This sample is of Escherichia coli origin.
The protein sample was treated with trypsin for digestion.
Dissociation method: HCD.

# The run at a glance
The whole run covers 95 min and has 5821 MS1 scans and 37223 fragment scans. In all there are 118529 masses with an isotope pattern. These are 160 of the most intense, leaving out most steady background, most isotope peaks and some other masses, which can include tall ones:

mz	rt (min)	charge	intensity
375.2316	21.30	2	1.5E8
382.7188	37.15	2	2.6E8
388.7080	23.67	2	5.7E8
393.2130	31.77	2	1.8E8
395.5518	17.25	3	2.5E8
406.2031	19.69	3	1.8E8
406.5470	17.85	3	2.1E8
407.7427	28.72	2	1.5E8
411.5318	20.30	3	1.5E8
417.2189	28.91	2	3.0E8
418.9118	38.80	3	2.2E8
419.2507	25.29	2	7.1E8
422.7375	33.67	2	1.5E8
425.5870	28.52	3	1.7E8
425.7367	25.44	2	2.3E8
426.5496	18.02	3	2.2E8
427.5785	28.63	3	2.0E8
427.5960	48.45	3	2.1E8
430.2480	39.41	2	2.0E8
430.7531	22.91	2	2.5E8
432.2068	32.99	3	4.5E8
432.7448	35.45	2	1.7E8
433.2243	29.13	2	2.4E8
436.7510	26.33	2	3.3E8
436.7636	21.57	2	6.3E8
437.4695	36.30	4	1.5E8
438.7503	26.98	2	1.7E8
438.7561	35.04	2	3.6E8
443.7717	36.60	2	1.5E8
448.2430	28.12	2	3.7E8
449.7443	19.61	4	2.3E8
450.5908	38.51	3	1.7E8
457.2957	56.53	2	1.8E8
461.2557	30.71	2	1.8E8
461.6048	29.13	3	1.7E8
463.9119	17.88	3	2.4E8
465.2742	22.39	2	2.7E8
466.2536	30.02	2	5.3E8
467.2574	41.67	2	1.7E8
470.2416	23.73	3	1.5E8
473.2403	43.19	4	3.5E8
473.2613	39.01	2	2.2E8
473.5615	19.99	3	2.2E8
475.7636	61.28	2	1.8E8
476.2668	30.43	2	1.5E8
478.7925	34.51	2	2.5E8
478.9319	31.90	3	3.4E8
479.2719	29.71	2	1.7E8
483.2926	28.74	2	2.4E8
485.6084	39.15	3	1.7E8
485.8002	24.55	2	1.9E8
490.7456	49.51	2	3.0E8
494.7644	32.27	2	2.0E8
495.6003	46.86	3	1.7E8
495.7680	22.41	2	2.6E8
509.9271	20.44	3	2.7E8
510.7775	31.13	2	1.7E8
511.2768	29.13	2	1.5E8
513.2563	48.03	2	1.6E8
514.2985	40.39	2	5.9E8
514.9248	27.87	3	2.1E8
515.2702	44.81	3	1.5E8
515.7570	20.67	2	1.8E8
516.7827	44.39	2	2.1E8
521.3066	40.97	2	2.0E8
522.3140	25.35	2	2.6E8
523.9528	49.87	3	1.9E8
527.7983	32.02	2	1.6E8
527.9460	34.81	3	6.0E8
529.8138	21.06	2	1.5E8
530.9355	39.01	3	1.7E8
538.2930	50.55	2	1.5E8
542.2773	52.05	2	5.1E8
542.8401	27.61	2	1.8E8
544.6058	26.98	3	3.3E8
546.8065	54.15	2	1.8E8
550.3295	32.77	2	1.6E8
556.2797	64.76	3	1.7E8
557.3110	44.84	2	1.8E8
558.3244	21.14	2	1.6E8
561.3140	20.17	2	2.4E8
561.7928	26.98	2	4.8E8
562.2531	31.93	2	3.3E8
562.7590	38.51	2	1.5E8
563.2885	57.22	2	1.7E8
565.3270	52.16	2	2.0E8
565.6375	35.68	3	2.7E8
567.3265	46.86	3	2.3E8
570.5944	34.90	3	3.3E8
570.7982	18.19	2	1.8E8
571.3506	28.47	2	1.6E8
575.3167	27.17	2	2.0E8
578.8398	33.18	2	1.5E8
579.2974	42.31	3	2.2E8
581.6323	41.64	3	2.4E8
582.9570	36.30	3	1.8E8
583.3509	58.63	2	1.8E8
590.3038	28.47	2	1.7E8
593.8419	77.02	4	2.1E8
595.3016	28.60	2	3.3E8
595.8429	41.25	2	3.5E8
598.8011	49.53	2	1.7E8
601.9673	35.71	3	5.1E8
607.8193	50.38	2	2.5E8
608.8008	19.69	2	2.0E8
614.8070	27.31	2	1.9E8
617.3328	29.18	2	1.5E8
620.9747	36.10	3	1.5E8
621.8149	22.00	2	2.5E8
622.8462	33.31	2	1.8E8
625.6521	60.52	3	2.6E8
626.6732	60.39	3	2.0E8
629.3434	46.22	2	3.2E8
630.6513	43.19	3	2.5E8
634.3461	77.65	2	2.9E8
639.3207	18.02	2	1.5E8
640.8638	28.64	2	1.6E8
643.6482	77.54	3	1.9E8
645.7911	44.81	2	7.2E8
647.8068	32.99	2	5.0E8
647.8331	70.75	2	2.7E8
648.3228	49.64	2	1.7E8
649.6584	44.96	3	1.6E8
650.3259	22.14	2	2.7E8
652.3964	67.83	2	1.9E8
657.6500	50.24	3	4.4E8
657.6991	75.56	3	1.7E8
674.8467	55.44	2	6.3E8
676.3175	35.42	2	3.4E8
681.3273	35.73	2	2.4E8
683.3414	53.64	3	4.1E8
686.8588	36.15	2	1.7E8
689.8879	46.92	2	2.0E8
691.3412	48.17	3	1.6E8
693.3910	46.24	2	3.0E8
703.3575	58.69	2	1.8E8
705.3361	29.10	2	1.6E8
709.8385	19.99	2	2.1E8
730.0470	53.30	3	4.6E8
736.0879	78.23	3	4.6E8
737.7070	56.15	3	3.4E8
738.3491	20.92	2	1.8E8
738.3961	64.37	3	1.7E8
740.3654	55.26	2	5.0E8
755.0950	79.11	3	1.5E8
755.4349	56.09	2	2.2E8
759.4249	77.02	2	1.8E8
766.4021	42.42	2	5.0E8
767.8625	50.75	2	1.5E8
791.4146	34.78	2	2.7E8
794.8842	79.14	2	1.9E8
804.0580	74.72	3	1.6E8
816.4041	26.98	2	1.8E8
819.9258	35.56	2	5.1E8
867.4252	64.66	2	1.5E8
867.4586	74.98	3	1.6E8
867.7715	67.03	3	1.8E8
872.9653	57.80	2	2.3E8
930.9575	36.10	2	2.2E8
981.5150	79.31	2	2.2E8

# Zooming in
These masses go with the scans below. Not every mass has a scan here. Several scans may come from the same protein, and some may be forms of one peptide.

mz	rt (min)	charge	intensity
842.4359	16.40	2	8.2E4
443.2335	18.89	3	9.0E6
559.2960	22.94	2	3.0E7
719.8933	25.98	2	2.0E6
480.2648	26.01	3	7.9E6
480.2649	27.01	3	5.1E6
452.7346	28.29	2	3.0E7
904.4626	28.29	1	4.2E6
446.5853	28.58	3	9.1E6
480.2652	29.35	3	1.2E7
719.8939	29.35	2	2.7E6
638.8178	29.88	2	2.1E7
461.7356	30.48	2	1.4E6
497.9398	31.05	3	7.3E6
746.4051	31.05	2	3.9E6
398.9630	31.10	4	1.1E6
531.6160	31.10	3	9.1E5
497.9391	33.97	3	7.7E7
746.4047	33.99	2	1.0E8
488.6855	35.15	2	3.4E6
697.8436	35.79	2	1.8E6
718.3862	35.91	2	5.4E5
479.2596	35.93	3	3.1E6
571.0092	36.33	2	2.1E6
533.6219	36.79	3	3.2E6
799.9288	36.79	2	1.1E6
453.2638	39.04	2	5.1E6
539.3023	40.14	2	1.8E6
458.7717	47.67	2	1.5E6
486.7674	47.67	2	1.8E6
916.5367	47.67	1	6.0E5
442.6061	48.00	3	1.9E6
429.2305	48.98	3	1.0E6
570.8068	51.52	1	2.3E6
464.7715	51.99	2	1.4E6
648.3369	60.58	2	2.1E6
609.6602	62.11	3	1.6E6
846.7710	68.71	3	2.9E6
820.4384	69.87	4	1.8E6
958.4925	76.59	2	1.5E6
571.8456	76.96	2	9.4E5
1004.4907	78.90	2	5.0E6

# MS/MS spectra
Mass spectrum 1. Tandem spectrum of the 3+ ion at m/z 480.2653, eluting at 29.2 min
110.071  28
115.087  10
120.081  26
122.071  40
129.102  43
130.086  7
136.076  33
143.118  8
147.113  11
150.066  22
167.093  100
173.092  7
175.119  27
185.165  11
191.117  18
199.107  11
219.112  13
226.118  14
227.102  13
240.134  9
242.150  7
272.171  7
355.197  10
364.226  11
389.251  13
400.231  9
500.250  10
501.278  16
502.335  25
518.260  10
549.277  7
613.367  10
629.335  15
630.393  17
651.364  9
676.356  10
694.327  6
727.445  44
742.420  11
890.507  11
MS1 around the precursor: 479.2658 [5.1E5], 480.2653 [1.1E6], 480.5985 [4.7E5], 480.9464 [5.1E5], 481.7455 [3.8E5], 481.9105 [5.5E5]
Ranked matches:
#1 HPEK(+57.02)YPQLTIR (confidence 0.35)
#2 (+57.02)-HPEKYPQLTIR (confidence 0.15)
#3 HPE(+57.02)KYPQLTIR (confidence 0.15)
Source protein: Autonomous glycyl radical cofactor (grcA, P68067), if the peptide is right
Fragment ions (first sequence): 110.071 (imm(H)); 136.076 (imm(Y)); 175.119 (y1); 364.226 (y6^2); 389.251 (y3); 502.335 (y4); 549.277 (b4); 613.367 (y5-17); 630.393 (y5); 651.364 (y10^2); 694.327 (b5-18); 727.445 (y6); 890.507 (y7)

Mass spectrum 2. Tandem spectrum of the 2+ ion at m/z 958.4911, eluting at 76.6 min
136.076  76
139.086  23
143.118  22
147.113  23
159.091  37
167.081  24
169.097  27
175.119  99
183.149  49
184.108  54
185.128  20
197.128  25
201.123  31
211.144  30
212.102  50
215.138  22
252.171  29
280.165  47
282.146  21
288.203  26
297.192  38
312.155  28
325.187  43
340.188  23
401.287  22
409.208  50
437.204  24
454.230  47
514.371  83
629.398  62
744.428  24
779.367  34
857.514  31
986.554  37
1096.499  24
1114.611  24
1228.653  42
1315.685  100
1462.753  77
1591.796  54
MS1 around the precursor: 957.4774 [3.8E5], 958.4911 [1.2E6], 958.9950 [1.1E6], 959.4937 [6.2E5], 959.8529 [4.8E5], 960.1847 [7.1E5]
Ranked matches: no reliable match

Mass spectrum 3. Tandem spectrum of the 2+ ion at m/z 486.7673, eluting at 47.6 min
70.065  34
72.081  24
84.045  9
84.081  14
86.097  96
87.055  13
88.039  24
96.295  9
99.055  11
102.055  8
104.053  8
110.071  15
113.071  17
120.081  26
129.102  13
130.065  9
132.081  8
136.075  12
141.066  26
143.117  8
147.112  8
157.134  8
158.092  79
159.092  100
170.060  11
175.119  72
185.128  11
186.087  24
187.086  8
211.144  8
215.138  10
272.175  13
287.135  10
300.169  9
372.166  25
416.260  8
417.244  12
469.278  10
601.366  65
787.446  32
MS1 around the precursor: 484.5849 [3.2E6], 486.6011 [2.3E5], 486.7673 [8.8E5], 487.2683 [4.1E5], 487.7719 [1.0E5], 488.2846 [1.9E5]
Ranked matches:
#1 NAWLALER (confidence 0.98)
Source protein: Multidrug export protein EmrA (emrA, P27303)
Fragment ions: 84.045 (imm(E-18)); 86.097 (imm(L/I)); 87.055 (a1); 102.055 (imm(E)); 157.134 (internal-LA-28); 158.092 (a2); 159.092 (imm(W)); 175.119 (y1); 185.128 (internal-LA); 186.087 (b2); 272.175 (internal-WL-28); 287.135 (y2-17); 300.169 (internal-WL); 372.166 (b3); 417.244 (y3); 601.366 (y5); 787.446 (y6)

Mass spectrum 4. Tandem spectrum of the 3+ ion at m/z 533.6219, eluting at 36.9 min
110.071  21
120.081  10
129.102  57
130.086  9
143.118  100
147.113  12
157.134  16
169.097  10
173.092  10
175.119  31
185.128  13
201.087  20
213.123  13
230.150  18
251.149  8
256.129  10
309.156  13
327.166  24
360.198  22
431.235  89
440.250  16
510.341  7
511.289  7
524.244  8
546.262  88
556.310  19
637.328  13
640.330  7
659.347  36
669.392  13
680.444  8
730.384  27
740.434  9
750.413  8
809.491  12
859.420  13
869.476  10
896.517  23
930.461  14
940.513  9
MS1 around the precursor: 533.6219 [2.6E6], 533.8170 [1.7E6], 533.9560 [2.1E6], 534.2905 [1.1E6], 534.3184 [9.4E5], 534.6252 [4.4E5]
Ranked matches:
#1 TKPASAIAEAIDAGQR (confidence 0.99)
Source protein: Pyridoxal phosphate homeostasis protein (yggS, P67082)
Fragment ions: 157.134 (internal-AI-28); 169.097 (internal-PA); 173.092 (internal-AE-28); 175.119 (y1); 185.128 (internal-AI); 201.087 (internal-AE); 213.123 (b2-17); 230.150 (b2); 256.129 (internal-PAS); 327.166 (internal-PASA); 360.198 (y3); 431.235 (y4); 440.250 (internal-PASAI); 511.289 (internal-PASAIA); 546.262 (y5); 556.310 (b6); 640.330 (b14-17^2); 659.347 (y6); 669.392 (b7); 730.384 (y7); 740.434 (b8); 859.420 (y8); 869.476 (b9); 930.461 (y9); 940.513 (b10)

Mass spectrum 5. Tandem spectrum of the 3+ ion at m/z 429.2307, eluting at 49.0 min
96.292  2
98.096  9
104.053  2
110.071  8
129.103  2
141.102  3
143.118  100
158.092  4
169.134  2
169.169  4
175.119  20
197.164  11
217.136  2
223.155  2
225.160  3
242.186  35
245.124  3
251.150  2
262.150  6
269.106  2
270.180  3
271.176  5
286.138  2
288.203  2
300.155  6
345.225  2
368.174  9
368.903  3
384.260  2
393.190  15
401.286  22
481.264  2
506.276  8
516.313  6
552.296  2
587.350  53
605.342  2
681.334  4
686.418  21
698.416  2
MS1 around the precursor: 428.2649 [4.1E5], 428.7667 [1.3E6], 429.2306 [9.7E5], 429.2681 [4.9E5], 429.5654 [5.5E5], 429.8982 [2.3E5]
Ranked matches:
#1 VMHIAEVLMSR (confidence 0.99)
Source protein: Uncharacterized protein YkgE (ykgE, P77252)
Fragment ions: 104.053 (imm(M)); 110.071 (imm(H)); 158.092 (y1-17); 175.119 (y1); 245.124 (y2-17); 262.150 (y2); 300.155 (internal-AEV); 368.174 (b3); 393.190 (y3); 506.276 (y4); 552.296 (b5); 605.342 (y5); 681.334 (b6)

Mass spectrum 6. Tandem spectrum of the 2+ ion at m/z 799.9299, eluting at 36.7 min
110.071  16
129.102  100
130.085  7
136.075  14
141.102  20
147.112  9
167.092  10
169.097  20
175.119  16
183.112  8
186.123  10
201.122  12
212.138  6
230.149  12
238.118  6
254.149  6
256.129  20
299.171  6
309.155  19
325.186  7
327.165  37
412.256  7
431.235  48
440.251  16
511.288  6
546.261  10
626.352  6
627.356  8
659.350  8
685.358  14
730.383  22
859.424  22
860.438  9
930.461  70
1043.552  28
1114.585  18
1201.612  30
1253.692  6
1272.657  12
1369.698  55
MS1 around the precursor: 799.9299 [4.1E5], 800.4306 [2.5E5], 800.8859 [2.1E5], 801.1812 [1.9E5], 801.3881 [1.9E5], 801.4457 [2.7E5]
The same neutral mass as scan 4, at another charge and at about the same time. Shared peaks include scan 4's b2, y1, y4, y5, y6, y7, y8 and y9.
Ranked matches:
#1 TKPASAIAEAIDAGQR (confidence 0.99)
Source protein: Pyridoxal phosphate homeostasis protein (yggS, P67082)
Fragment ions: 141.102 (internal-PA-28); 169.097 (internal-PA); 175.119 (y1); 212.138 (b2-18); 230.149 (b2); 238.118 (internal-PAS-18); 256.129 (internal-PAS); 327.165 (internal-PASA); 431.235 (y4); 440.251 (internal-PASAI); 511.288 (internal-PASAIA); 546.261 (y5); 659.350 (y6); 685.358 (y14^2); 730.383 (y7); 859.424 (y8); 930.461 (y9); 1043.552 (y10); 1114.585 (y11); 1201.612 (y12); 1272.657 (y13); 1369.698 (y14)

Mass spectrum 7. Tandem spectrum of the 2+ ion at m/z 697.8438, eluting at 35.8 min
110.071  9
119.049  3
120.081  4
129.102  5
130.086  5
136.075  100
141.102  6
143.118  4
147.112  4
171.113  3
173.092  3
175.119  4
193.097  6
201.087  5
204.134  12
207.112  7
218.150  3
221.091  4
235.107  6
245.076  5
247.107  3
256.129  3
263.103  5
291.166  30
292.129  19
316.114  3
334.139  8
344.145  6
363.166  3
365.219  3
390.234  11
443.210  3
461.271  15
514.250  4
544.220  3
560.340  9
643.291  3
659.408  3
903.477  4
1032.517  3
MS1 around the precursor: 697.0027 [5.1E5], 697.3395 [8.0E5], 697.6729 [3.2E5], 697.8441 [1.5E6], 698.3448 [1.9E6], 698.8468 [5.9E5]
Ranked matches: no confident match

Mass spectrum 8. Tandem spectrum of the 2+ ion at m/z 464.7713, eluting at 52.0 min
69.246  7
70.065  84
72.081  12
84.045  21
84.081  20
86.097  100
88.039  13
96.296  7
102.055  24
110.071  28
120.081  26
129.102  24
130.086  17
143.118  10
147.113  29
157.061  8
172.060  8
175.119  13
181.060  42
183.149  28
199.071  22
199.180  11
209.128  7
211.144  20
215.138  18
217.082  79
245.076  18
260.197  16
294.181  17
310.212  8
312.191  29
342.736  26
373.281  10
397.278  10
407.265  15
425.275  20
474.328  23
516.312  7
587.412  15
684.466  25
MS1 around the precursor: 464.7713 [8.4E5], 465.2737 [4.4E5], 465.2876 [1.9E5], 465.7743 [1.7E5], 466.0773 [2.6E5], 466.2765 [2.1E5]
Ranked matches:
#1 DEPLTLLK (confidence 0.99)
Source protein: Uncharacterized protein YkgE (ykgE, P77252)
Fragment ions: 70.065 (imm(P)); 84.045 (imm(E-18)); 84.081 (imm(K-17)); 86.097 (imm(L/I)); 88.039 (a1); 102.055 (imm(E)); 129.102 (y1-18); 130.086 (y1-17); 147.113 (y1); 183.149 (internal-PL-28); 211.144 (internal-PL); 215.138 (internal-LT); 217.082 (a2); 245.076 (b2); 260.197 (y2); 294.181 (internal-PLT-18); 312.191 (internal-PLT); 342.736 (y6^2); 373.281 (y3); 425.275 (internal-PLTL); 474.328 (y4); 587.412 (y5); 684.466 (y6)

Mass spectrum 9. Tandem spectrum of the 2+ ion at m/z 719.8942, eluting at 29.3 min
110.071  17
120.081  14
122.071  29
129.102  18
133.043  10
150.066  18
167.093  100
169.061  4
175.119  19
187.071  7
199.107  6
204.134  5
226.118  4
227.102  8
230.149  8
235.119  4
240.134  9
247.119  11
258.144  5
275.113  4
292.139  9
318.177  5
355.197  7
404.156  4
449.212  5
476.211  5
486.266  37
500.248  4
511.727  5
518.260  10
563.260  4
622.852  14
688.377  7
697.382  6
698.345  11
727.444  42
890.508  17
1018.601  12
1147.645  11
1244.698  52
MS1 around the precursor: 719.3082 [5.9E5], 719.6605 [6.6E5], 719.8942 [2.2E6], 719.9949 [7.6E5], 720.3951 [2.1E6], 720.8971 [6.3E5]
Ranked matches:
#1 (+57.02)-HPEKYPQLTIR (confidence 0.70)
#2 H(+57.02)PEKYPQLTIR (confidence 0.20)
Source protein: Autonomous glycyl radical cofactor (grcA, P68067)
Fragment ions (first sequence): 110.071 (imm(H)); 167.093 (a1); 175.119 (y1); 199.107 (internal-PE-28); 226.118 (internal-PQ); 227.102 (internal-PE); 230.149 (internal-EK-28); 240.134 (internal-EK-18); 258.144 (internal-EK); 292.139 (b2); 355.197 (internal-PEK); 518.260 (internal-PEKY); 622.852 (y10^2); 727.444 (y6); 890.508 (y7); 1018.601 (y8); 1147.645 (y9); 1244.698 (y10)

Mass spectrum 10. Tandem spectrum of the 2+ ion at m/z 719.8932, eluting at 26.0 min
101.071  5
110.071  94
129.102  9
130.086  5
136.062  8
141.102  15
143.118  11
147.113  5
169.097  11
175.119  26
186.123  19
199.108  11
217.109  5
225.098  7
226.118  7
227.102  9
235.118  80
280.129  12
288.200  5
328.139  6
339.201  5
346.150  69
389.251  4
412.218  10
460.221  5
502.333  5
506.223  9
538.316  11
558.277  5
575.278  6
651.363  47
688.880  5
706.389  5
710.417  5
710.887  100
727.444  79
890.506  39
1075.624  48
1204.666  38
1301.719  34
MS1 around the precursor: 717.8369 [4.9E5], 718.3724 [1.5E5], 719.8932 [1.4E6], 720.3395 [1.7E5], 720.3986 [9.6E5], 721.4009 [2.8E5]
Ranked matches:
#1 HPEK(+57.02)YPQLTIR (confidence 0.90)
Source protein: Autonomous glycyl radical cofactor (grcA, P68067)
Fragment ions: 101.071 (imm(Q)); 110.071 (imm(H)); 175.119 (y1); 199.108 (internal-PE-28); 217.109 (b2-18); 226.118 (internal-PQ); 227.102 (internal-PE); 235.118 (b2); 288.200 (y2); 339.201 (internal-PQL); 346.150 (b3-18); 389.251 (y3); 412.218 (internal-PEK(+57.02)); 460.221 (b7-18^2); 502.333 (y4); 538.316 (y8^2); 575.278 (internal-PEK(+57.02)Y); 651.363 (y10^2); 710.417 (y6-17); 710.887 (parent-18^2); 727.444 (y6); 890.506 (y7); 1075.624 (y8); 1204.666 (y9); 1301.719 (y10)

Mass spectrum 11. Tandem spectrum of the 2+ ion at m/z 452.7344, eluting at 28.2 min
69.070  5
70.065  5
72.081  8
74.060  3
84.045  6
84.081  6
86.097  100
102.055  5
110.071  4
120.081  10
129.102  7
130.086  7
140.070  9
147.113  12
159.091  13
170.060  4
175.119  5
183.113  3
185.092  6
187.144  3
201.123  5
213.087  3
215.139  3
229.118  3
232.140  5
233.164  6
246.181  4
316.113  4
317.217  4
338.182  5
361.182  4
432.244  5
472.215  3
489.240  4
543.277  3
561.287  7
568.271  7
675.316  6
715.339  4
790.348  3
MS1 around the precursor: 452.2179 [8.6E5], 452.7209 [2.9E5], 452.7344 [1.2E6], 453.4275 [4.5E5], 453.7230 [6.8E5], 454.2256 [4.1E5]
Ranked matches:
#1 ETLEDAVK (confidence 0.99)
Source protein: Autonomous glycyl radical cofactor (grcA, P68067)
Fragment ions: 72.081 (imm(V)); 74.060 (imm(T)); 84.045 (imm(E-18)); 84.081 (imm(K-17)); 86.097 (imm(L/I)); 102.055 (a1); 129.102 (y1-18); 130.086 (y1-17); 147.113 (y1); 187.144 (internal-TL-28); 213.087 (b2-18); 215.139 (internal-TL); 246.181 (y2); 316.113 (internal-EDA); 317.217 (y3); 432.244 (y4); 543.277 (y5-18); 561.287 (y5)

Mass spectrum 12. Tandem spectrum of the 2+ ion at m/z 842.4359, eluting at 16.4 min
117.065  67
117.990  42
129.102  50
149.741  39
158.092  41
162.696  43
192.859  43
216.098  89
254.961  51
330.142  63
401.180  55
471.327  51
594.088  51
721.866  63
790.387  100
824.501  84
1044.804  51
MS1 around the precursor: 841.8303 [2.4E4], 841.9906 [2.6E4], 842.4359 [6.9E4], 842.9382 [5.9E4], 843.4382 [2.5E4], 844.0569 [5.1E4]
Ranked matches:
#1 (+57.02)-SANAETQTPQQPVKK (confidence 0.35)
Source protein: Multidrug export protein EmrA (emrA, P27303), if the peptide is right
Fragment ions: 117.065 (a1); 129.102 (y1-18); 216.098 (b2); 330.142 (b3); 401.180 (b4); 471.327 (y4); 824.501 (y7)

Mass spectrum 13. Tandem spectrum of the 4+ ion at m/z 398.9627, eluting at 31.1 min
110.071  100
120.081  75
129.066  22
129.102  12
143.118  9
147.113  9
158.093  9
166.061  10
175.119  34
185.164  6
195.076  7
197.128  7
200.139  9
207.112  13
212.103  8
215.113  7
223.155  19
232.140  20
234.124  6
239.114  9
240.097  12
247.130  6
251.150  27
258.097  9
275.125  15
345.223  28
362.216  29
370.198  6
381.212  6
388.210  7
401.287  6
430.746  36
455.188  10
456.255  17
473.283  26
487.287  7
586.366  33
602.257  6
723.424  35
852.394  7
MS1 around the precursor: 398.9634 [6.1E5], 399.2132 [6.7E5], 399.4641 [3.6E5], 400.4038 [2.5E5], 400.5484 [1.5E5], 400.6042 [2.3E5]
Ranked matches:
#1 QQESFIHHIQIGR (confidence 0.99)
Source protein: Uncharacterized metal-dependent hydrolase YcfH (ycfH, P0AFQ9)
Fragment ions: 110.071 (imm(H)); 120.081 (imm(F)); 158.093 (y1-17); 175.119 (y1); 215.113 (y2-17); 223.155 (internal-IH-28); 232.140 (y2); 239.114 (b2-18); 240.097 (b2-17); 247.130 (internal-HH-28); 251.150 (internal-IH); 275.125 (internal-HH); 345.223 (y3); 362.216 (y6^2); 388.210 (internal-IHH); 430.746 (y7^2); 455.188 (b4-18); 456.255 (y4-17); 473.283 (y4); 487.287 (y8^2); 586.366 (y5); 602.257 (b5-18); 723.424 (y6); 852.394 (b7-18)

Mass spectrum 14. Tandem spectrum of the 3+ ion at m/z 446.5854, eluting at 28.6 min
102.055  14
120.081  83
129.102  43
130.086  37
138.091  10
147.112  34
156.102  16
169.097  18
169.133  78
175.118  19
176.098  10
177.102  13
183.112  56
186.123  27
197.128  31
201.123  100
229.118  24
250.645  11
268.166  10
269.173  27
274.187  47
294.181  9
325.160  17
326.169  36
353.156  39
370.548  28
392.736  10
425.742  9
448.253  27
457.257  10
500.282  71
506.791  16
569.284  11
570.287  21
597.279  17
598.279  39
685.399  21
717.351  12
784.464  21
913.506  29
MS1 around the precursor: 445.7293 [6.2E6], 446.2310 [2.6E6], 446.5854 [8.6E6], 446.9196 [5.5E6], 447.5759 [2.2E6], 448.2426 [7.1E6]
Ranked matches:
#1 EVPVEVK(+57.02)PEVR (confidence 0.90)
Source protein: Autonomous glycyl radical cofactor (grcA, P68067)
Fragment ions: 102.055 (a1); 175.118 (y1); 201.123 (a2); 229.118 (b2); 250.645 (y4^2); 274.187 (y2); 326.169 (b3); 370.548 (y9^3); 392.736 (y6^2); 448.253 (y7-18^2); 457.257 (y7^2); 500.282 (y4); 506.791 (y8^2); 685.399 (y5); 784.464 (y6); 913.506 (y7)

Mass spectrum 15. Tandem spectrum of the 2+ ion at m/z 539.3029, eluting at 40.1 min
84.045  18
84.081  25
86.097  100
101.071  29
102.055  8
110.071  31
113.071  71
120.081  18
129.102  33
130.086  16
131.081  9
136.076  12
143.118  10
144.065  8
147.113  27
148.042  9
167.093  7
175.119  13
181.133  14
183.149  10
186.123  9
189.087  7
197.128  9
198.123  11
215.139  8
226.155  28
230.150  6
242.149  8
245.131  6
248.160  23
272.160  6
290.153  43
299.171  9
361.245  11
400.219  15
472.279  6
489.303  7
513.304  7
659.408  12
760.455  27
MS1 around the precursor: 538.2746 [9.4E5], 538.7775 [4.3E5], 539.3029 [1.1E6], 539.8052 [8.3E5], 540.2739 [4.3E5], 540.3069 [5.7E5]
Ranked matches:
#1 (+57.02)-M(+15.99)ITGIQITK (confidence 0.70)
Source protein: Autonomous glycyl radical cofactor (grcA, P68067), if the peptide is right
Fragment ions: 84.045 (imm(Q-17)); 84.081 (imm(K-17)); 86.097 (imm(L/I)); 101.071 (imm(Q)); 129.102 (y1-18); 130.086 (y1-17); 147.113 (y1); 230.150 (y2-18); 248.160 (y2); 272.160 (internal-ITG); 290.153 (a2); 299.171 (internal-GIQ); 361.245 (y3); 400.219 (internal-TGIQ); 472.279 (y4-17); 489.303 (y4); 659.408 (y6); 760.455 (y7)

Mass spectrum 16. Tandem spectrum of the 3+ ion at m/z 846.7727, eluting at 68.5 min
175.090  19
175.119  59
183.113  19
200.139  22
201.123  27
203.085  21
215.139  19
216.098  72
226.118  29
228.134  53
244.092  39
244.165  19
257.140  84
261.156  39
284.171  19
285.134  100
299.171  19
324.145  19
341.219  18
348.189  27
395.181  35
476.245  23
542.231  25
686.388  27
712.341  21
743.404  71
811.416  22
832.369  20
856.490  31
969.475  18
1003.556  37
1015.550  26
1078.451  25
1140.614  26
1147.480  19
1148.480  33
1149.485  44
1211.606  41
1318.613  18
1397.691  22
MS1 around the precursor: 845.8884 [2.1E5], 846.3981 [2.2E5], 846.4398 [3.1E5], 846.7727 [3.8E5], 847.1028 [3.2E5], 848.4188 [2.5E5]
Ranked matches:
#1 HFQELGVTGLEWHFIGPLQSNK picked at isotope +1 (confidence 0.99)
Source protein: Pyridoxal phosphate homeostasis protein (yggS, P67082)
Fragment ions: 183.113 (internal-VT-18); 201.123 (internal-VT); 216.098 (internal-QS); 257.140 (a2); 261.156 (y2); 285.134 (b2); 324.145 (internal-WH); 348.189 (y3); 395.181 (b3-18); 476.245 (y4); 542.231 (b4); 686.388 (y6); 712.341 (b6); 743.404 (y7); 811.416 (b7); 856.490 (y8); 969.475 (b9); 1003.556 (y9); 1140.614 (y10); 1211.606 (b11); 1397.691 (b12)

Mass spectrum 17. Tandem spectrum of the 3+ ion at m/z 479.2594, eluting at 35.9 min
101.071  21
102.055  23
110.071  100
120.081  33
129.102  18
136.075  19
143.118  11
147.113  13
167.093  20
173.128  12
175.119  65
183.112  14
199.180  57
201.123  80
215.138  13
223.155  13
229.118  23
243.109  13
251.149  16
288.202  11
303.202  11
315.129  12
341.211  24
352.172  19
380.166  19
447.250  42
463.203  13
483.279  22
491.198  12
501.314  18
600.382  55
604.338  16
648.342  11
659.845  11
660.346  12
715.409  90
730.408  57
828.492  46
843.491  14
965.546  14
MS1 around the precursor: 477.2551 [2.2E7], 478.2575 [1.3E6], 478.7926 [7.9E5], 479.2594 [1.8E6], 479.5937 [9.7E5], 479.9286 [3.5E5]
Ranked matches:
#1 VEGGQHLN(+0.98)VNVLR (confidence 0.99)
Source protein: Autonomous glycyl radical cofactor (grcA, P68067)
Fragment ions: 101.071 (imm(Q)); 102.055 (imm(E)); 110.071 (imm(H)); 175.119 (y1); 201.123 (a2); 223.155 (internal-HL-28); 229.118 (b2); 243.109 (internal-GGQ); 251.149 (internal-HL); 288.202 (y2); 380.166 (internal-GGQH); 483.279 (y8^2); 501.314 (y4); 600.382 (y5); 659.845 (y12-18^2); 660.346 (y12-18^2 isotope); 715.409 (y6); 828.492 (y7); 965.546 (y8)

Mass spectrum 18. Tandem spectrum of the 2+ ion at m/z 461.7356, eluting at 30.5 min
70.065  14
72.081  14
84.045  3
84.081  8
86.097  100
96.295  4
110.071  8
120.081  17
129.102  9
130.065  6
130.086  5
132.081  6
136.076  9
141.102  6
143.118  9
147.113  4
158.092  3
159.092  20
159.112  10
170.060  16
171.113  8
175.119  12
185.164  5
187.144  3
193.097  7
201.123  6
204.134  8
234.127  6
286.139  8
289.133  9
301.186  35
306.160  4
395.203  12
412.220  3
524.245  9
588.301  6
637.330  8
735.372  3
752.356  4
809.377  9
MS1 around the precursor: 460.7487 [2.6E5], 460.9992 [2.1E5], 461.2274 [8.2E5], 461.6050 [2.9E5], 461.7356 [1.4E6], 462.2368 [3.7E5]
Ranked matches:
#1 LGDIE(+57.02)YR (confidence 0.30)
Source protein: Autonomous glycyl radical cofactor (grcA, P68067), if the peptide is right
Fragment ions: 86.097 (imm(L/I)); 136.076 (imm(Y)); 143.118 (a2); 158.092 (y1-17); 171.113 (b2); 175.119 (y1); 286.139 (b3); 524.245 (y3); 637.330 (y4); 752.356 (y5); 809.377 (y6)

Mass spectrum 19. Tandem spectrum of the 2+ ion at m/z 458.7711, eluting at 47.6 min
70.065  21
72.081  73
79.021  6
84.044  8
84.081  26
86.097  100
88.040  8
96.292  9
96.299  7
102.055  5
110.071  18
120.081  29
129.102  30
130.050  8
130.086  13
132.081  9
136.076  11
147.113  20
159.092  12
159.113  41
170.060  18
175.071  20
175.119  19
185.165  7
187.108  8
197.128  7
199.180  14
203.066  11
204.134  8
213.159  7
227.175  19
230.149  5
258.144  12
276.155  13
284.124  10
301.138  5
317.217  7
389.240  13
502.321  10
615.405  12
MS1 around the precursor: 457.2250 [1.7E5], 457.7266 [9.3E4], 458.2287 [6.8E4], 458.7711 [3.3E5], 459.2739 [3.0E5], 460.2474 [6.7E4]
Ranked matches:
#1 DSVLLLEK (confidence 0.99)
Source protein: Uncharacterized protein YkgE (ykgE, P77252)
Fragment ions: 72.081 (imm(V)); 84.044 (imm(E-18)); 84.081 (imm(K-17)); 86.097 (imm(L/I)); 88.040 (a1); 102.055 (imm(E)); 129.102 (y1-18); 130.086 (y1-17); 147.113 (y1); 159.113 (internal-SV-28); 175.071 (a2); 185.165 (internal-VL-28); 187.108 (internal-SV); 199.180 (internal-LL-28); 203.066 (b2); 213.159 (internal-VL); 227.175 (internal-LL); 258.144 (y2-18); 276.155 (y2); 284.124 (b3-18); 389.240 (y3); 502.321 (y4); 615.405 (y5)

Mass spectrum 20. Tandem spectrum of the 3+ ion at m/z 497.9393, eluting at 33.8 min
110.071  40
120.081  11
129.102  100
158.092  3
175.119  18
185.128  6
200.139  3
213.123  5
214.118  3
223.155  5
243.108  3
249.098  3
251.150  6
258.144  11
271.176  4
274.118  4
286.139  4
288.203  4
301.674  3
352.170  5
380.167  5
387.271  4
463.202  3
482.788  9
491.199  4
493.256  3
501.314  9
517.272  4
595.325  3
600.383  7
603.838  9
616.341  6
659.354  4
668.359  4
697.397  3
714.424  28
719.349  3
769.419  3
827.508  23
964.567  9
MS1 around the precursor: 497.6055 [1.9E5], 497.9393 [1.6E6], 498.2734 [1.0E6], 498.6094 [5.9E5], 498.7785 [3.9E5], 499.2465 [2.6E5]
Against scan 17, this peptide measures about 56.04 Da heavier. Shared peaks include scan 17's y1, y2, y4 and y5.
Ranked matches:
#1 (+57.02)-VEGGQHLNVNVLR (confidence 0.90)
Source protein: Autonomous glycyl radical cofactor (grcA, P68067)
Fragment ions: 110.071 (imm(H)); 129.102 (a1); 158.092 (y1-17); 175.119 (y1); 214.118 (internal-NV); 223.155 (internal-HL-28); 243.108 (internal-GGQ); 251.150 (internal-HL); 258.144 (a2); 271.176 (y2-17); 286.139 (b2); 288.203 (y2); 380.167 (internal-GGQH); 387.271 (y3); 482.788 (y8^2); 501.314 (y4); 595.325 (y11-17^2); 600.383 (y5); 603.838 (y11^2); 659.354 (b12^2); 668.359 (y12^2); 697.397 (y6-17); 714.424 (y6); 827.508 (y7); 964.567 (y8)

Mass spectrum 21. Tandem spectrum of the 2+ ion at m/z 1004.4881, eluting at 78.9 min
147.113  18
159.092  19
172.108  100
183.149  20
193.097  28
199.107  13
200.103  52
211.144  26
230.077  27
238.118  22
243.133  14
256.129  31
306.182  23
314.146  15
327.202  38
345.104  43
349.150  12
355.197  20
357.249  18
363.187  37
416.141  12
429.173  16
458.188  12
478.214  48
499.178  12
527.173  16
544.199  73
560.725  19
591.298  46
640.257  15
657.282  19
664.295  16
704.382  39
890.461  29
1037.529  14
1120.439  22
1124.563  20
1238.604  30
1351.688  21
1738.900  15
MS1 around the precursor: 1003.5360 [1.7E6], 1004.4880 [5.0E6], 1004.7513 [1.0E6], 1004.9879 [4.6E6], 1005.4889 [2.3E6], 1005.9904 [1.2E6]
Ranked matches:
#1 (+57.02)-AANDDLLNSFWLLDSEK (confidence 0.65)
Source protein: Autonomous glycyl radical cofactor (grcA, P68067), if the peptide is right
Fragment ions: 147.113 (y1); 159.092 (imm(W)); 172.108 (a2); 200.103 (b2); 230.077 (internal-ND); 314.146 (b3); 345.104 (internal-NDD); 349.150 (internal-NSF); 363.187 (y3); 416.141 (internal-ANDD); 429.173 (b4); 458.188 (internal-NDDL); 478.214 (y4); 527.173 (b5-17); 544.199 (b5); 591.298 (y5); 640.257 (b6-17); 657.282 (b6); 704.382 (y6); 890.461 (y7); 1037.529 (y8); 1124.563 (y9); 1238.604 (y10); 1351.688 (y11)

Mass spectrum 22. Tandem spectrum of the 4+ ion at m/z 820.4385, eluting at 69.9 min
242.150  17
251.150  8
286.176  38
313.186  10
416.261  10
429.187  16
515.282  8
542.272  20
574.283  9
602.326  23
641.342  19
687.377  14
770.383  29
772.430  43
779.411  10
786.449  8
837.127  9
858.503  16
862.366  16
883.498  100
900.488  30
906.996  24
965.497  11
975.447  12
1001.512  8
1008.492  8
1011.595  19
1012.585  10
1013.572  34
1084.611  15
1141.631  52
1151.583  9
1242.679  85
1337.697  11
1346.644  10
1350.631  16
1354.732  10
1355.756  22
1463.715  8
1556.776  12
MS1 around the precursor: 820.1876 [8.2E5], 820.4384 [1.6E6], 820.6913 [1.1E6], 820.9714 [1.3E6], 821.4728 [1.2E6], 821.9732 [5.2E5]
Ranked matches:
#1 LQAAPEEDLRPTLTGKPLSEEVQEVLEER picked at isotope +2 (confidence 0.60)
Source protein: Shikimate kinase 2 (aroL, P0A6E3), if the peptide is right
Fragment ions: 242.150 (b2); 313.186 (b3); 770.383 (y13-17^2); 900.488 (b17-18^2); 1346.644 (y11); 1556.776 (y13)

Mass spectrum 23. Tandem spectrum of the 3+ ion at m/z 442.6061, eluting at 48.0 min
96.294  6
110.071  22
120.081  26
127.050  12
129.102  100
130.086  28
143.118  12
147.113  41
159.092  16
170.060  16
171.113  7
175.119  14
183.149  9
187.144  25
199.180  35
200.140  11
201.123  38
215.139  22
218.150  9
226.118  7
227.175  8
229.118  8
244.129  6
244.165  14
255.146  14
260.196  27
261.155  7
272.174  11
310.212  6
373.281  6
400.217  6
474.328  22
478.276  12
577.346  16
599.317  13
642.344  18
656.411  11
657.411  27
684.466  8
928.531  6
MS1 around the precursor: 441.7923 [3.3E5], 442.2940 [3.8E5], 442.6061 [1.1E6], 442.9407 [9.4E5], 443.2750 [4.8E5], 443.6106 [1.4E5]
Compared with scan 8, this peptide measures about 397.27 Da heavier. Shared peaks include scan 8's y1, y2, y3, y4 and y6. Moved by the same mass: scan 8's b2 to 642.344 (b6 here).
Ranked matches:
#1 LGVKDEPLTLLK (confidence 0.99)
Source protein: Uncharacterized protein YkgE (ykgE, P77252)
Fragment ions: 129.102 (y1-18); 130.086 (y1-17); 143.118 (a2); 147.113 (y1); 171.113 (b2); 187.144 (y3^2); 260.196 (y2); 373.281 (y3); 400.217 (internal-GVKD); 474.328 (y4); 642.344 (b6); 684.466 (y6); 928.531 (y8)

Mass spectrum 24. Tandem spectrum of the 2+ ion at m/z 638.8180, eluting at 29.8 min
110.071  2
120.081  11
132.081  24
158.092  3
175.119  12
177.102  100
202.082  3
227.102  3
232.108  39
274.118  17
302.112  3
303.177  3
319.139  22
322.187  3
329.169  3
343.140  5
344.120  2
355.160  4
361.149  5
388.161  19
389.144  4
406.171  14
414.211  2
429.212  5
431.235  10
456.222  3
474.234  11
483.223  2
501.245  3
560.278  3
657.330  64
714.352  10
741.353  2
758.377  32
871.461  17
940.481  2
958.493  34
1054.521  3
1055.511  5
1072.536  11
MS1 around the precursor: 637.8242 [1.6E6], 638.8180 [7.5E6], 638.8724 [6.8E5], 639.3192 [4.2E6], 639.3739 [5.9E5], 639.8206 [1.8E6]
Ranked matches:
#1 (+57.02)-FNSLTPEQQR (confidence 0.80)
Source protein: Autonomous glycyl radical cofactor (grcA, P68067), if the peptide is right
Fragment ions: 120.081 (imm(F)); 158.092 (y1-17); 175.119 (y1); 177.102 (a1); 202.082 (internal-NS); 227.102 (internal-PE); 302.112 (b2-17); 303.177 (y2); 319.139 (b2); 329.169 (y5^2); 355.160 (internal-PEQ); 388.161 (b3-18); 389.144 (b3-17); 406.171 (b3); 414.211 (y3-17); 431.235 (y3); 501.245 (b4-18); 560.278 (y4); 657.330 (y5); 741.353 (y6-17); 758.377 (y6); 871.461 (y7); 940.481 (y8-18); 958.493 (y8); 1054.521 (y9-18); 1055.511 (y9-17); 1072.536 (y9)

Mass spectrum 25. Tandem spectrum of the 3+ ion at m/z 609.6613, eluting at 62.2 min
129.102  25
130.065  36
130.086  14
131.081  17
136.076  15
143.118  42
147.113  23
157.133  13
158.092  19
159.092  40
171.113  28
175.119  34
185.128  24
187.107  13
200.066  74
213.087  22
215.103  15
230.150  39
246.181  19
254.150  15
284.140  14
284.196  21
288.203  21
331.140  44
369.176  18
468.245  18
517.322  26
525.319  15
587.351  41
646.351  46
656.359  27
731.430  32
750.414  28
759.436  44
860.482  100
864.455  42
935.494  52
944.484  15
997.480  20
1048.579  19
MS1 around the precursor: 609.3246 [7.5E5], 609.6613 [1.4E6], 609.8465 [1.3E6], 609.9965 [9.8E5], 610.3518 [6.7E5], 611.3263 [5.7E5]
Ranked matches:
#1 KPWIMPDEVDVATVVK (confidence 0.90)
Source protein: Uncharacterized protein YjdI (yjdI, P0AF60)
Fragment ions: 129.102 (y1-18); 130.086 (y1-17); 147.113 (y1); 159.092 (imm(W)); 246.181 (y2); 525.319 (b4); 656.359 (b5); 731.430 (y7); 997.480 (b8)
Likely co-fragmented peptide: GILANYGIELR/2 at m/z 609.85, with 171.113 (b2); 175.119 (y1); 284.196 (b3); 288.203 (y2); 587.351 (y5); 750.414 (y6); 864.455 (y7); 935.494 (y8); 1048.579 (y9)

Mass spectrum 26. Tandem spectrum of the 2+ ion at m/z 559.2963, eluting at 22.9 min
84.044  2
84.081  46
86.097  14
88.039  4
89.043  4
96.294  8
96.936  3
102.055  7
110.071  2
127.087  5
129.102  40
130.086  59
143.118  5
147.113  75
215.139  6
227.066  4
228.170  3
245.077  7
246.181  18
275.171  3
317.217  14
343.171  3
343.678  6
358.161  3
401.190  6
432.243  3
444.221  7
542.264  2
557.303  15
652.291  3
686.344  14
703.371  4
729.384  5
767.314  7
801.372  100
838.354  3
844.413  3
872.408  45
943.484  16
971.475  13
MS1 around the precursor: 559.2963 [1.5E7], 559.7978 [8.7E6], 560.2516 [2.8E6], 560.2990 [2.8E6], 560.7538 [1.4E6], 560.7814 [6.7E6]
Ranked matches:
#1 (+57.02)-RETLEDAVK (confidence 0.45)
#2 RE(+57.02)TLEDAVK (confidence 0.20)
Source protein: Autonomous glycyl radical cofactor (grcA, P68067), if the peptide is right
Fragment ions (first sequence): 84.044 (imm(E-18)); 84.081 (imm(K-17)); 86.097 (imm(L/I)); 88.039 (imm(D)); 102.055 (imm(E)); 129.102 (y1-18); 130.086 (y1-17); 147.113 (y1); 215.139 (internal-TL); 227.066 (internal-ED-18); 228.170 (y2-18); 245.077 (internal-ED); 246.181 (y2); 317.217 (y3); 343.171 (b2); 343.678 (b5^2); 358.161 (internal-LED); 401.190 (b6^2); 432.243 (y4); 444.221 (b3); 557.303 (b4); 686.344 (b5); 801.372 (b6); 844.413 (a7); 872.408 (b7); 943.484 (a8); 971.475 (b8)

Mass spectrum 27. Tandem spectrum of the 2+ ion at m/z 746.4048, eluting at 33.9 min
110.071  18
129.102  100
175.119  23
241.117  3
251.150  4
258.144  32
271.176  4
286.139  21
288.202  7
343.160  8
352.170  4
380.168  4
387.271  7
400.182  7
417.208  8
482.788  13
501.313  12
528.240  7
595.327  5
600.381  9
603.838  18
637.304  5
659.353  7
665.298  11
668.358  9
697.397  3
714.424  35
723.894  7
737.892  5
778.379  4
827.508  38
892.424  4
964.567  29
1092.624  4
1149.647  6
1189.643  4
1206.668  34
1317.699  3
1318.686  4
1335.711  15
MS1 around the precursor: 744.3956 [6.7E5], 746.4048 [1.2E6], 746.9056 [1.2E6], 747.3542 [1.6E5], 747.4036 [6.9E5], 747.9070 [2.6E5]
The same neutral mass as scan 20, at another charge and at about the same time. Shared peaks include that scan's y4, y5, y6, y7, y8, y8^2, y11^2 and y12^2.
Ranked matches:
#1 (+57.02)-VEGGQHLNVNVLR (confidence 0.85)
Source protein: Autonomous glycyl radical cofactor (grcA, P68067)
Fragment ions: 110.071 (imm(H)); 129.102 (a1); 175.119 (y1); 251.150 (internal-HL); 258.144 (a2); 271.176 (y2-17); 286.139 (b2); 288.202 (y2); 343.160 (b3); 380.168 (internal-GGQH); 387.271 (y3); 400.182 (b4); 482.788 (y8^2); 501.313 (y4); 528.240 (b5); 595.327 (y11-17^2); 600.381 (y5); 603.838 (y11^2); 637.304 (a6); 659.353 (b12^2); 665.298 (b6); 668.358 (y12^2); 697.397 (y6-17); 714.424 (y6); 737.892 (parent-17^2); 778.379 (b7); 827.508 (y7); 892.424 (b8); 964.567 (y8); 1092.624 (y9); 1149.647 (y10); 1189.643 (y11-17); 1206.668 (y11); 1317.699 (b12); 1318.686 (y12-17); 1335.711 (y12)

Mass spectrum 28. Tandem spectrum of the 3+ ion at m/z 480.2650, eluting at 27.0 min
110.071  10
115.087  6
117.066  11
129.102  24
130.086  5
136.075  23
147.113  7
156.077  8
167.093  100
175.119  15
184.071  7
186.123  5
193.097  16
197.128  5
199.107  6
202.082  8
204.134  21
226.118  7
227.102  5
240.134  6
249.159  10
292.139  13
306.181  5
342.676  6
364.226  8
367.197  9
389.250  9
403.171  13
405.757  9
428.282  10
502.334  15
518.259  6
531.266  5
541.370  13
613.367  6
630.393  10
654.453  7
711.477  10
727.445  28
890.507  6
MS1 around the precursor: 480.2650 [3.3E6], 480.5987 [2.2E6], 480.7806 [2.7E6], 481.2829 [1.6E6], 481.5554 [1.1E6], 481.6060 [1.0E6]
Same neutral mass as scan 10, in a different charge state. A modification may sit on another residue here, which would move the fragments between the two sites. The peaks in common include scan 10's y1, y3, y4, y6 and y7.
Ranked matches:
#1 (+57.02)-HPEKYPQLTIR (confidence 0.60)
#2 H(+57.02)PEKYPQLTIR (confidence 0.15)
Source protein: Autonomous glycyl radical cofactor (grcA, P68067), if the peptide is right
Fragment ions (first sequence): 110.071 (imm(H)); 136.075 (imm(Y)); 167.093 (a1); 175.119 (y1); 186.123 (y3-18^2); 199.107 (internal-PE-28); 226.118 (internal-PQ); 227.102 (internal-PE); 292.139 (b2); 364.226 (y6^2); 389.250 (y3); 403.171 (b3-18); 502.334 (y4); 518.259 (internal-PEKY); 531.266 (b4-18); 613.367 (y5-17); 630.393 (y5); 727.445 (y6); 890.507 (y7)

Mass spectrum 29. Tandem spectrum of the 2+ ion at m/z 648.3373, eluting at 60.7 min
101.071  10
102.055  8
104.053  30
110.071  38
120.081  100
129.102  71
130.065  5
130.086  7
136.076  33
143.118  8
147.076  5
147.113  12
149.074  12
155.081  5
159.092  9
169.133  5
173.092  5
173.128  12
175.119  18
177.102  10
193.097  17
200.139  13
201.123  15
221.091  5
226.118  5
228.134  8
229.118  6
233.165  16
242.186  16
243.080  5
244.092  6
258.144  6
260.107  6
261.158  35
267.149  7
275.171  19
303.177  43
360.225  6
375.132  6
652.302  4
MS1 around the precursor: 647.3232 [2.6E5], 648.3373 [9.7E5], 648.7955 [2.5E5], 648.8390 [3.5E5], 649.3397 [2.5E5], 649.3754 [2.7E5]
Ranked matches:
#1 MQDLTSFIVNK (confidence 0.99)
Source protein: Uncharacterized protein YkgE (ykgE, P77252)
Fragment ions: 101.071 (imm(Q)); 104.053 (imm(M)); 120.081 (imm(F)); 129.102 (y1-18); 130.086 (y1-17); 147.113 (y1); 243.080 (b2-17); 260.107 (b2); 261.158 (y2); 360.225 (y3); 375.132 (b3)

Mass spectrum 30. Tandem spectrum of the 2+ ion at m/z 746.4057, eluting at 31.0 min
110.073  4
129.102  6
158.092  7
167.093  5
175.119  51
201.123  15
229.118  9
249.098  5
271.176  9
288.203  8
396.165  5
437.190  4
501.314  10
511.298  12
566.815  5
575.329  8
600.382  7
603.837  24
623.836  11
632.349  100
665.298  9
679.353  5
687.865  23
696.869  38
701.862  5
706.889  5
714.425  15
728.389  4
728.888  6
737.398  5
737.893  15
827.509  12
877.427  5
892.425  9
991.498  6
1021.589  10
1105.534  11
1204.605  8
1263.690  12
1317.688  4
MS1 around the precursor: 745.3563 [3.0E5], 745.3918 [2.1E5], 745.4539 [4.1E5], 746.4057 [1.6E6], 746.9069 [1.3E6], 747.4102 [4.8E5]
Same neutral mass as scan 20, in a different charge state, but 3 min earlier. A modification may sit on another residue here, which would move the fragments between the two sites. Recurring here: scan 20's y1, y2, y4, y5, y6 and y7.
Ranked matches:
#1 VEGGQH(+57.02)LNVNVLR (confidence 0.90)
Source protein: Autonomous glycyl radical cofactor (grcA, P68067)
Fragment ions: 110.073 (imm(H)); 158.092 (y1-17); 175.119 (y1); 201.123 (a2); 229.118 (b2); 271.176 (y2-17); 288.203 (y2); 437.190 (internal-GGQH(+57.02)); 501.314 (y4); 511.298 (y8^2); 566.815 (y9-17^2); 575.329 (y9^2); 600.382 (y5); 603.837 (y10^2); 623.836 (y11-17^2); 632.349 (y11^2); 665.298 (b6); 687.865 (y12-18^2); 696.869 (y12^2); 714.425 (y6); 737.398 (parent-18^2); 737.893 (parent-17^2); 827.509 (y7); 892.425 (b8); 991.498 (b9); 1021.589 (y8); 1105.534 (b10); 1204.605 (b11); 1263.690 (y11); 1317.688 (b12)

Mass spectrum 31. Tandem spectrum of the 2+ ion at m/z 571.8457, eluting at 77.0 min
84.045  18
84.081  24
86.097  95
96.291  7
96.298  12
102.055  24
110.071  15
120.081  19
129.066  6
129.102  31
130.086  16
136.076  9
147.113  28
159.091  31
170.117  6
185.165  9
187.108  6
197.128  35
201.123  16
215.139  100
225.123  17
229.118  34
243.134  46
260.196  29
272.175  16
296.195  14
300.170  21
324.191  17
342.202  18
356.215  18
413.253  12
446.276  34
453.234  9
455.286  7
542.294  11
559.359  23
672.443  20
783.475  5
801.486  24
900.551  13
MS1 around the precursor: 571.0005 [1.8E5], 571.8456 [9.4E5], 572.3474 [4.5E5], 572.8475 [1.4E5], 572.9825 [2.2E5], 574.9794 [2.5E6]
Ranked matches:
#1 ELVELLWLK (confidence 0.99)
Source protein: Sulfite reductase [NADPH] flavoprotein alpha-component (cysJ, Q8X7U1)
Fragment ions: 84.045 (imm(E-18)); 84.081 (imm(K-17)); 86.097 (imm(L/I)); 102.055 (a1); 129.102 (y1-18); 130.086 (y1-17); 147.113 (y1); 159.091 (imm(W)); 201.123 (internal-VE-28); 215.139 (a2); 225.123 (b2-18); 229.118 (internal-VE); 243.134 (b2); 260.196 (y2); 272.175 (internal-LW-28); 300.170 (internal-LW); 324.191 (b3-18); 342.202 (b3); 356.215 (internal-ELL); 413.253 (internal-LLW); 446.276 (y3); 453.234 (b4-18); 455.286 (internal-LVEL); 542.294 (internal-ELLW); 559.359 (y4); 672.443 (y5); 783.475 (y6-18); 801.486 (y6); 900.551 (y7)

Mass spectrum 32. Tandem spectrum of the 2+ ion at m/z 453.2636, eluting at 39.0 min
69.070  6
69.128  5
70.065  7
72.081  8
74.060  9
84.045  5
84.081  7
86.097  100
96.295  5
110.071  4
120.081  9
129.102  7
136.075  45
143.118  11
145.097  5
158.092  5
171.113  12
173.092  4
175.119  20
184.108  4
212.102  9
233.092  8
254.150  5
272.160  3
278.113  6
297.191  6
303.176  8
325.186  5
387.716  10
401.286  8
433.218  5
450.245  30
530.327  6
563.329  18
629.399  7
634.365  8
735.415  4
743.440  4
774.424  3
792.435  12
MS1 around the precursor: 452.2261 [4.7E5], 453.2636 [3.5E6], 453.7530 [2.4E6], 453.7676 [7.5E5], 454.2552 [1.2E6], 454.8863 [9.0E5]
Ranked matches:
#1 IGTAIFGAR (confidence 0.99)
Source protein: Pyridoxal phosphate homeostasis protein (yggS, P67082)
Fragment ions: 74.060 (imm(T)); 86.097 (imm(L/I)); 120.081 (imm(F)); 143.118 (a2); 145.097 (internal-TA-28); 158.092 (y1-17); 171.113 (b2); 173.092 (internal-TA); 175.119 (y1); 254.150 (b3-18); 272.160 (b3); 303.176 (y3); 325.186 (b4-18); 387.716 (y8-18^2); 433.218 (y4-17); 450.245 (y4); 563.329 (y5); 634.365 (y6); 735.415 (y7); 774.424 (y8-18); 792.435 (y8)
Likely co-fragmented peptide: YNVELIR/2 at m/z 453.75, with 278.113 (b2); 401.286 (y3); 530.327 (y4); 629.399 (y5); 743.440 (y6)

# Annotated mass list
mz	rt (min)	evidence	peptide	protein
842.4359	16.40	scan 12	(+57.02)-SANAETQTPQQPVKK (only a guess)	emrA, if the peptide is right
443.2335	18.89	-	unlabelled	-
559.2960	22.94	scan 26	(+57.02)-RETLEDAVK (only a guess)	grcA, if the peptide is right
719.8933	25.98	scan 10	HPEK(+57.02)YPQLTIR	grcA
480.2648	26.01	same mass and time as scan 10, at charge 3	HPEK(+57.02)YPQLTIR	grcA
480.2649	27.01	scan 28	(+57.02)-HPEKYPQLTIR (uncertain)	grcA, if the peptide is right
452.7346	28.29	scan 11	ETLEDAVK	grcA
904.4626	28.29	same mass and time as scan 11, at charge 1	ETLEDAVK	grcA
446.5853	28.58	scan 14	EVPVEVK(+57.02)PEVR	grcA
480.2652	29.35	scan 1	HPEK(+57.02)YPQLTIR (only a guess)	grcA, if the peptide is right
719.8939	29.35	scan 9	(+57.02)-HPEKYPQLTIR (site uncertain)	grcA
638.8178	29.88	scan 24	(+57.02)-FNSLTPEQQR (uncertain)	grcA, if the peptide is right
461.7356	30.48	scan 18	LGDIE(+57.02)YR (only a guess)	grcA, if the peptide is right
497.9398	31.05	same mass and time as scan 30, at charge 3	VEGGQH(+57.02)LNVNVLR	grcA
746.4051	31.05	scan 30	VEGGQH(+57.02)LNVNVLR	grcA
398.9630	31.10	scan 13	QQESFIHHIQIGR	ycfH
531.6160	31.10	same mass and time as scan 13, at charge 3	QQESFIHHIQIGR	ycfH
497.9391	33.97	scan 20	(+57.02)-VEGGQHLNVNVLR	grcA
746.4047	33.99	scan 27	(+57.02)-VEGGQHLNVNVLR	grcA
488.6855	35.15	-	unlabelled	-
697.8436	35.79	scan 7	unlabelled	-
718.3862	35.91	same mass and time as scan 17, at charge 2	VEGGQHLN(+0.98)VNVLR	grcA
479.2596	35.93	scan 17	VEGGQHLN(+0.98)VNVLR	grcA
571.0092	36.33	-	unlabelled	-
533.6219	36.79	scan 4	TKPASAIAEAIDAGQR	yggS
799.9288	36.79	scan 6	TKPASAIAEAIDAGQR	yggS
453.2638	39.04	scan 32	IGTAIFGAR	yggS
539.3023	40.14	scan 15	(+57.02)-M(+15.99)ITGIQITK (uncertain)	grcA, if the peptide is right
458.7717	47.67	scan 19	DSVLLLEK	ykgE
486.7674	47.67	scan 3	NAWLALER	emrA
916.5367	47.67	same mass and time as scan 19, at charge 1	DSVLLLEK	ykgE
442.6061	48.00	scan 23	LGVKDEPLTLLK	ykgE
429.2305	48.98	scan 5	VMHIAEVLMSR	ykgE
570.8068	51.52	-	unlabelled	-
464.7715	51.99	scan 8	DEPLTLLK	ykgE
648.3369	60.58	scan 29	MQDLTSFIVNK	ykgE
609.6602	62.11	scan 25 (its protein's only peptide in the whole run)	KPWIMPDEVDVATVVK	yjdI (rests on one peptide)
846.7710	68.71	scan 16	HFQELGVTGLEWHFIGPLQSNK picked at isotope +1	yggS
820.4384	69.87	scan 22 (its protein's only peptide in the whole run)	LQAAPEEDLRPTLTGKPLSEEVQEVLEER picked at isotope +2 (uncertain)	aroL, if the peptide is right (rests on one peptide)
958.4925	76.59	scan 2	unlabelled	-
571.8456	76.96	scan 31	ELVELLWLK	cysJ
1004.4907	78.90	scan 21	(+57.02)-AANDDLLNSFWLLDSEK (uncertain)	grcA, if the peptide is right

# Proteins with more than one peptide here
- Scans 4, 6, 16 and 32: 3 peptides of Pyridoxal phosphate homeostasis protein (yggS, P67082). These scans cover residues 37-52, 68-89 and 221-229 of its 234 residues.
- Scans 5, 8, 19, 23 and 29: 5 peptides of Uncharacterized protein YkgE (ykgE, P77252). These scans cover residues 21-28, 108-118, 144-155 and 229-239 of its 239 residues.
- Scans 9, 10, 11, 14, 17, 20, 27 and 30: 4 peptides of Autonomous glycyl radical cofactor (grcA, P68067). These scans cover residues 56-79 and 81-99 of its 127 residues. Scans 1, 15, 18, 21, 24, 26 and 28 may belong here too.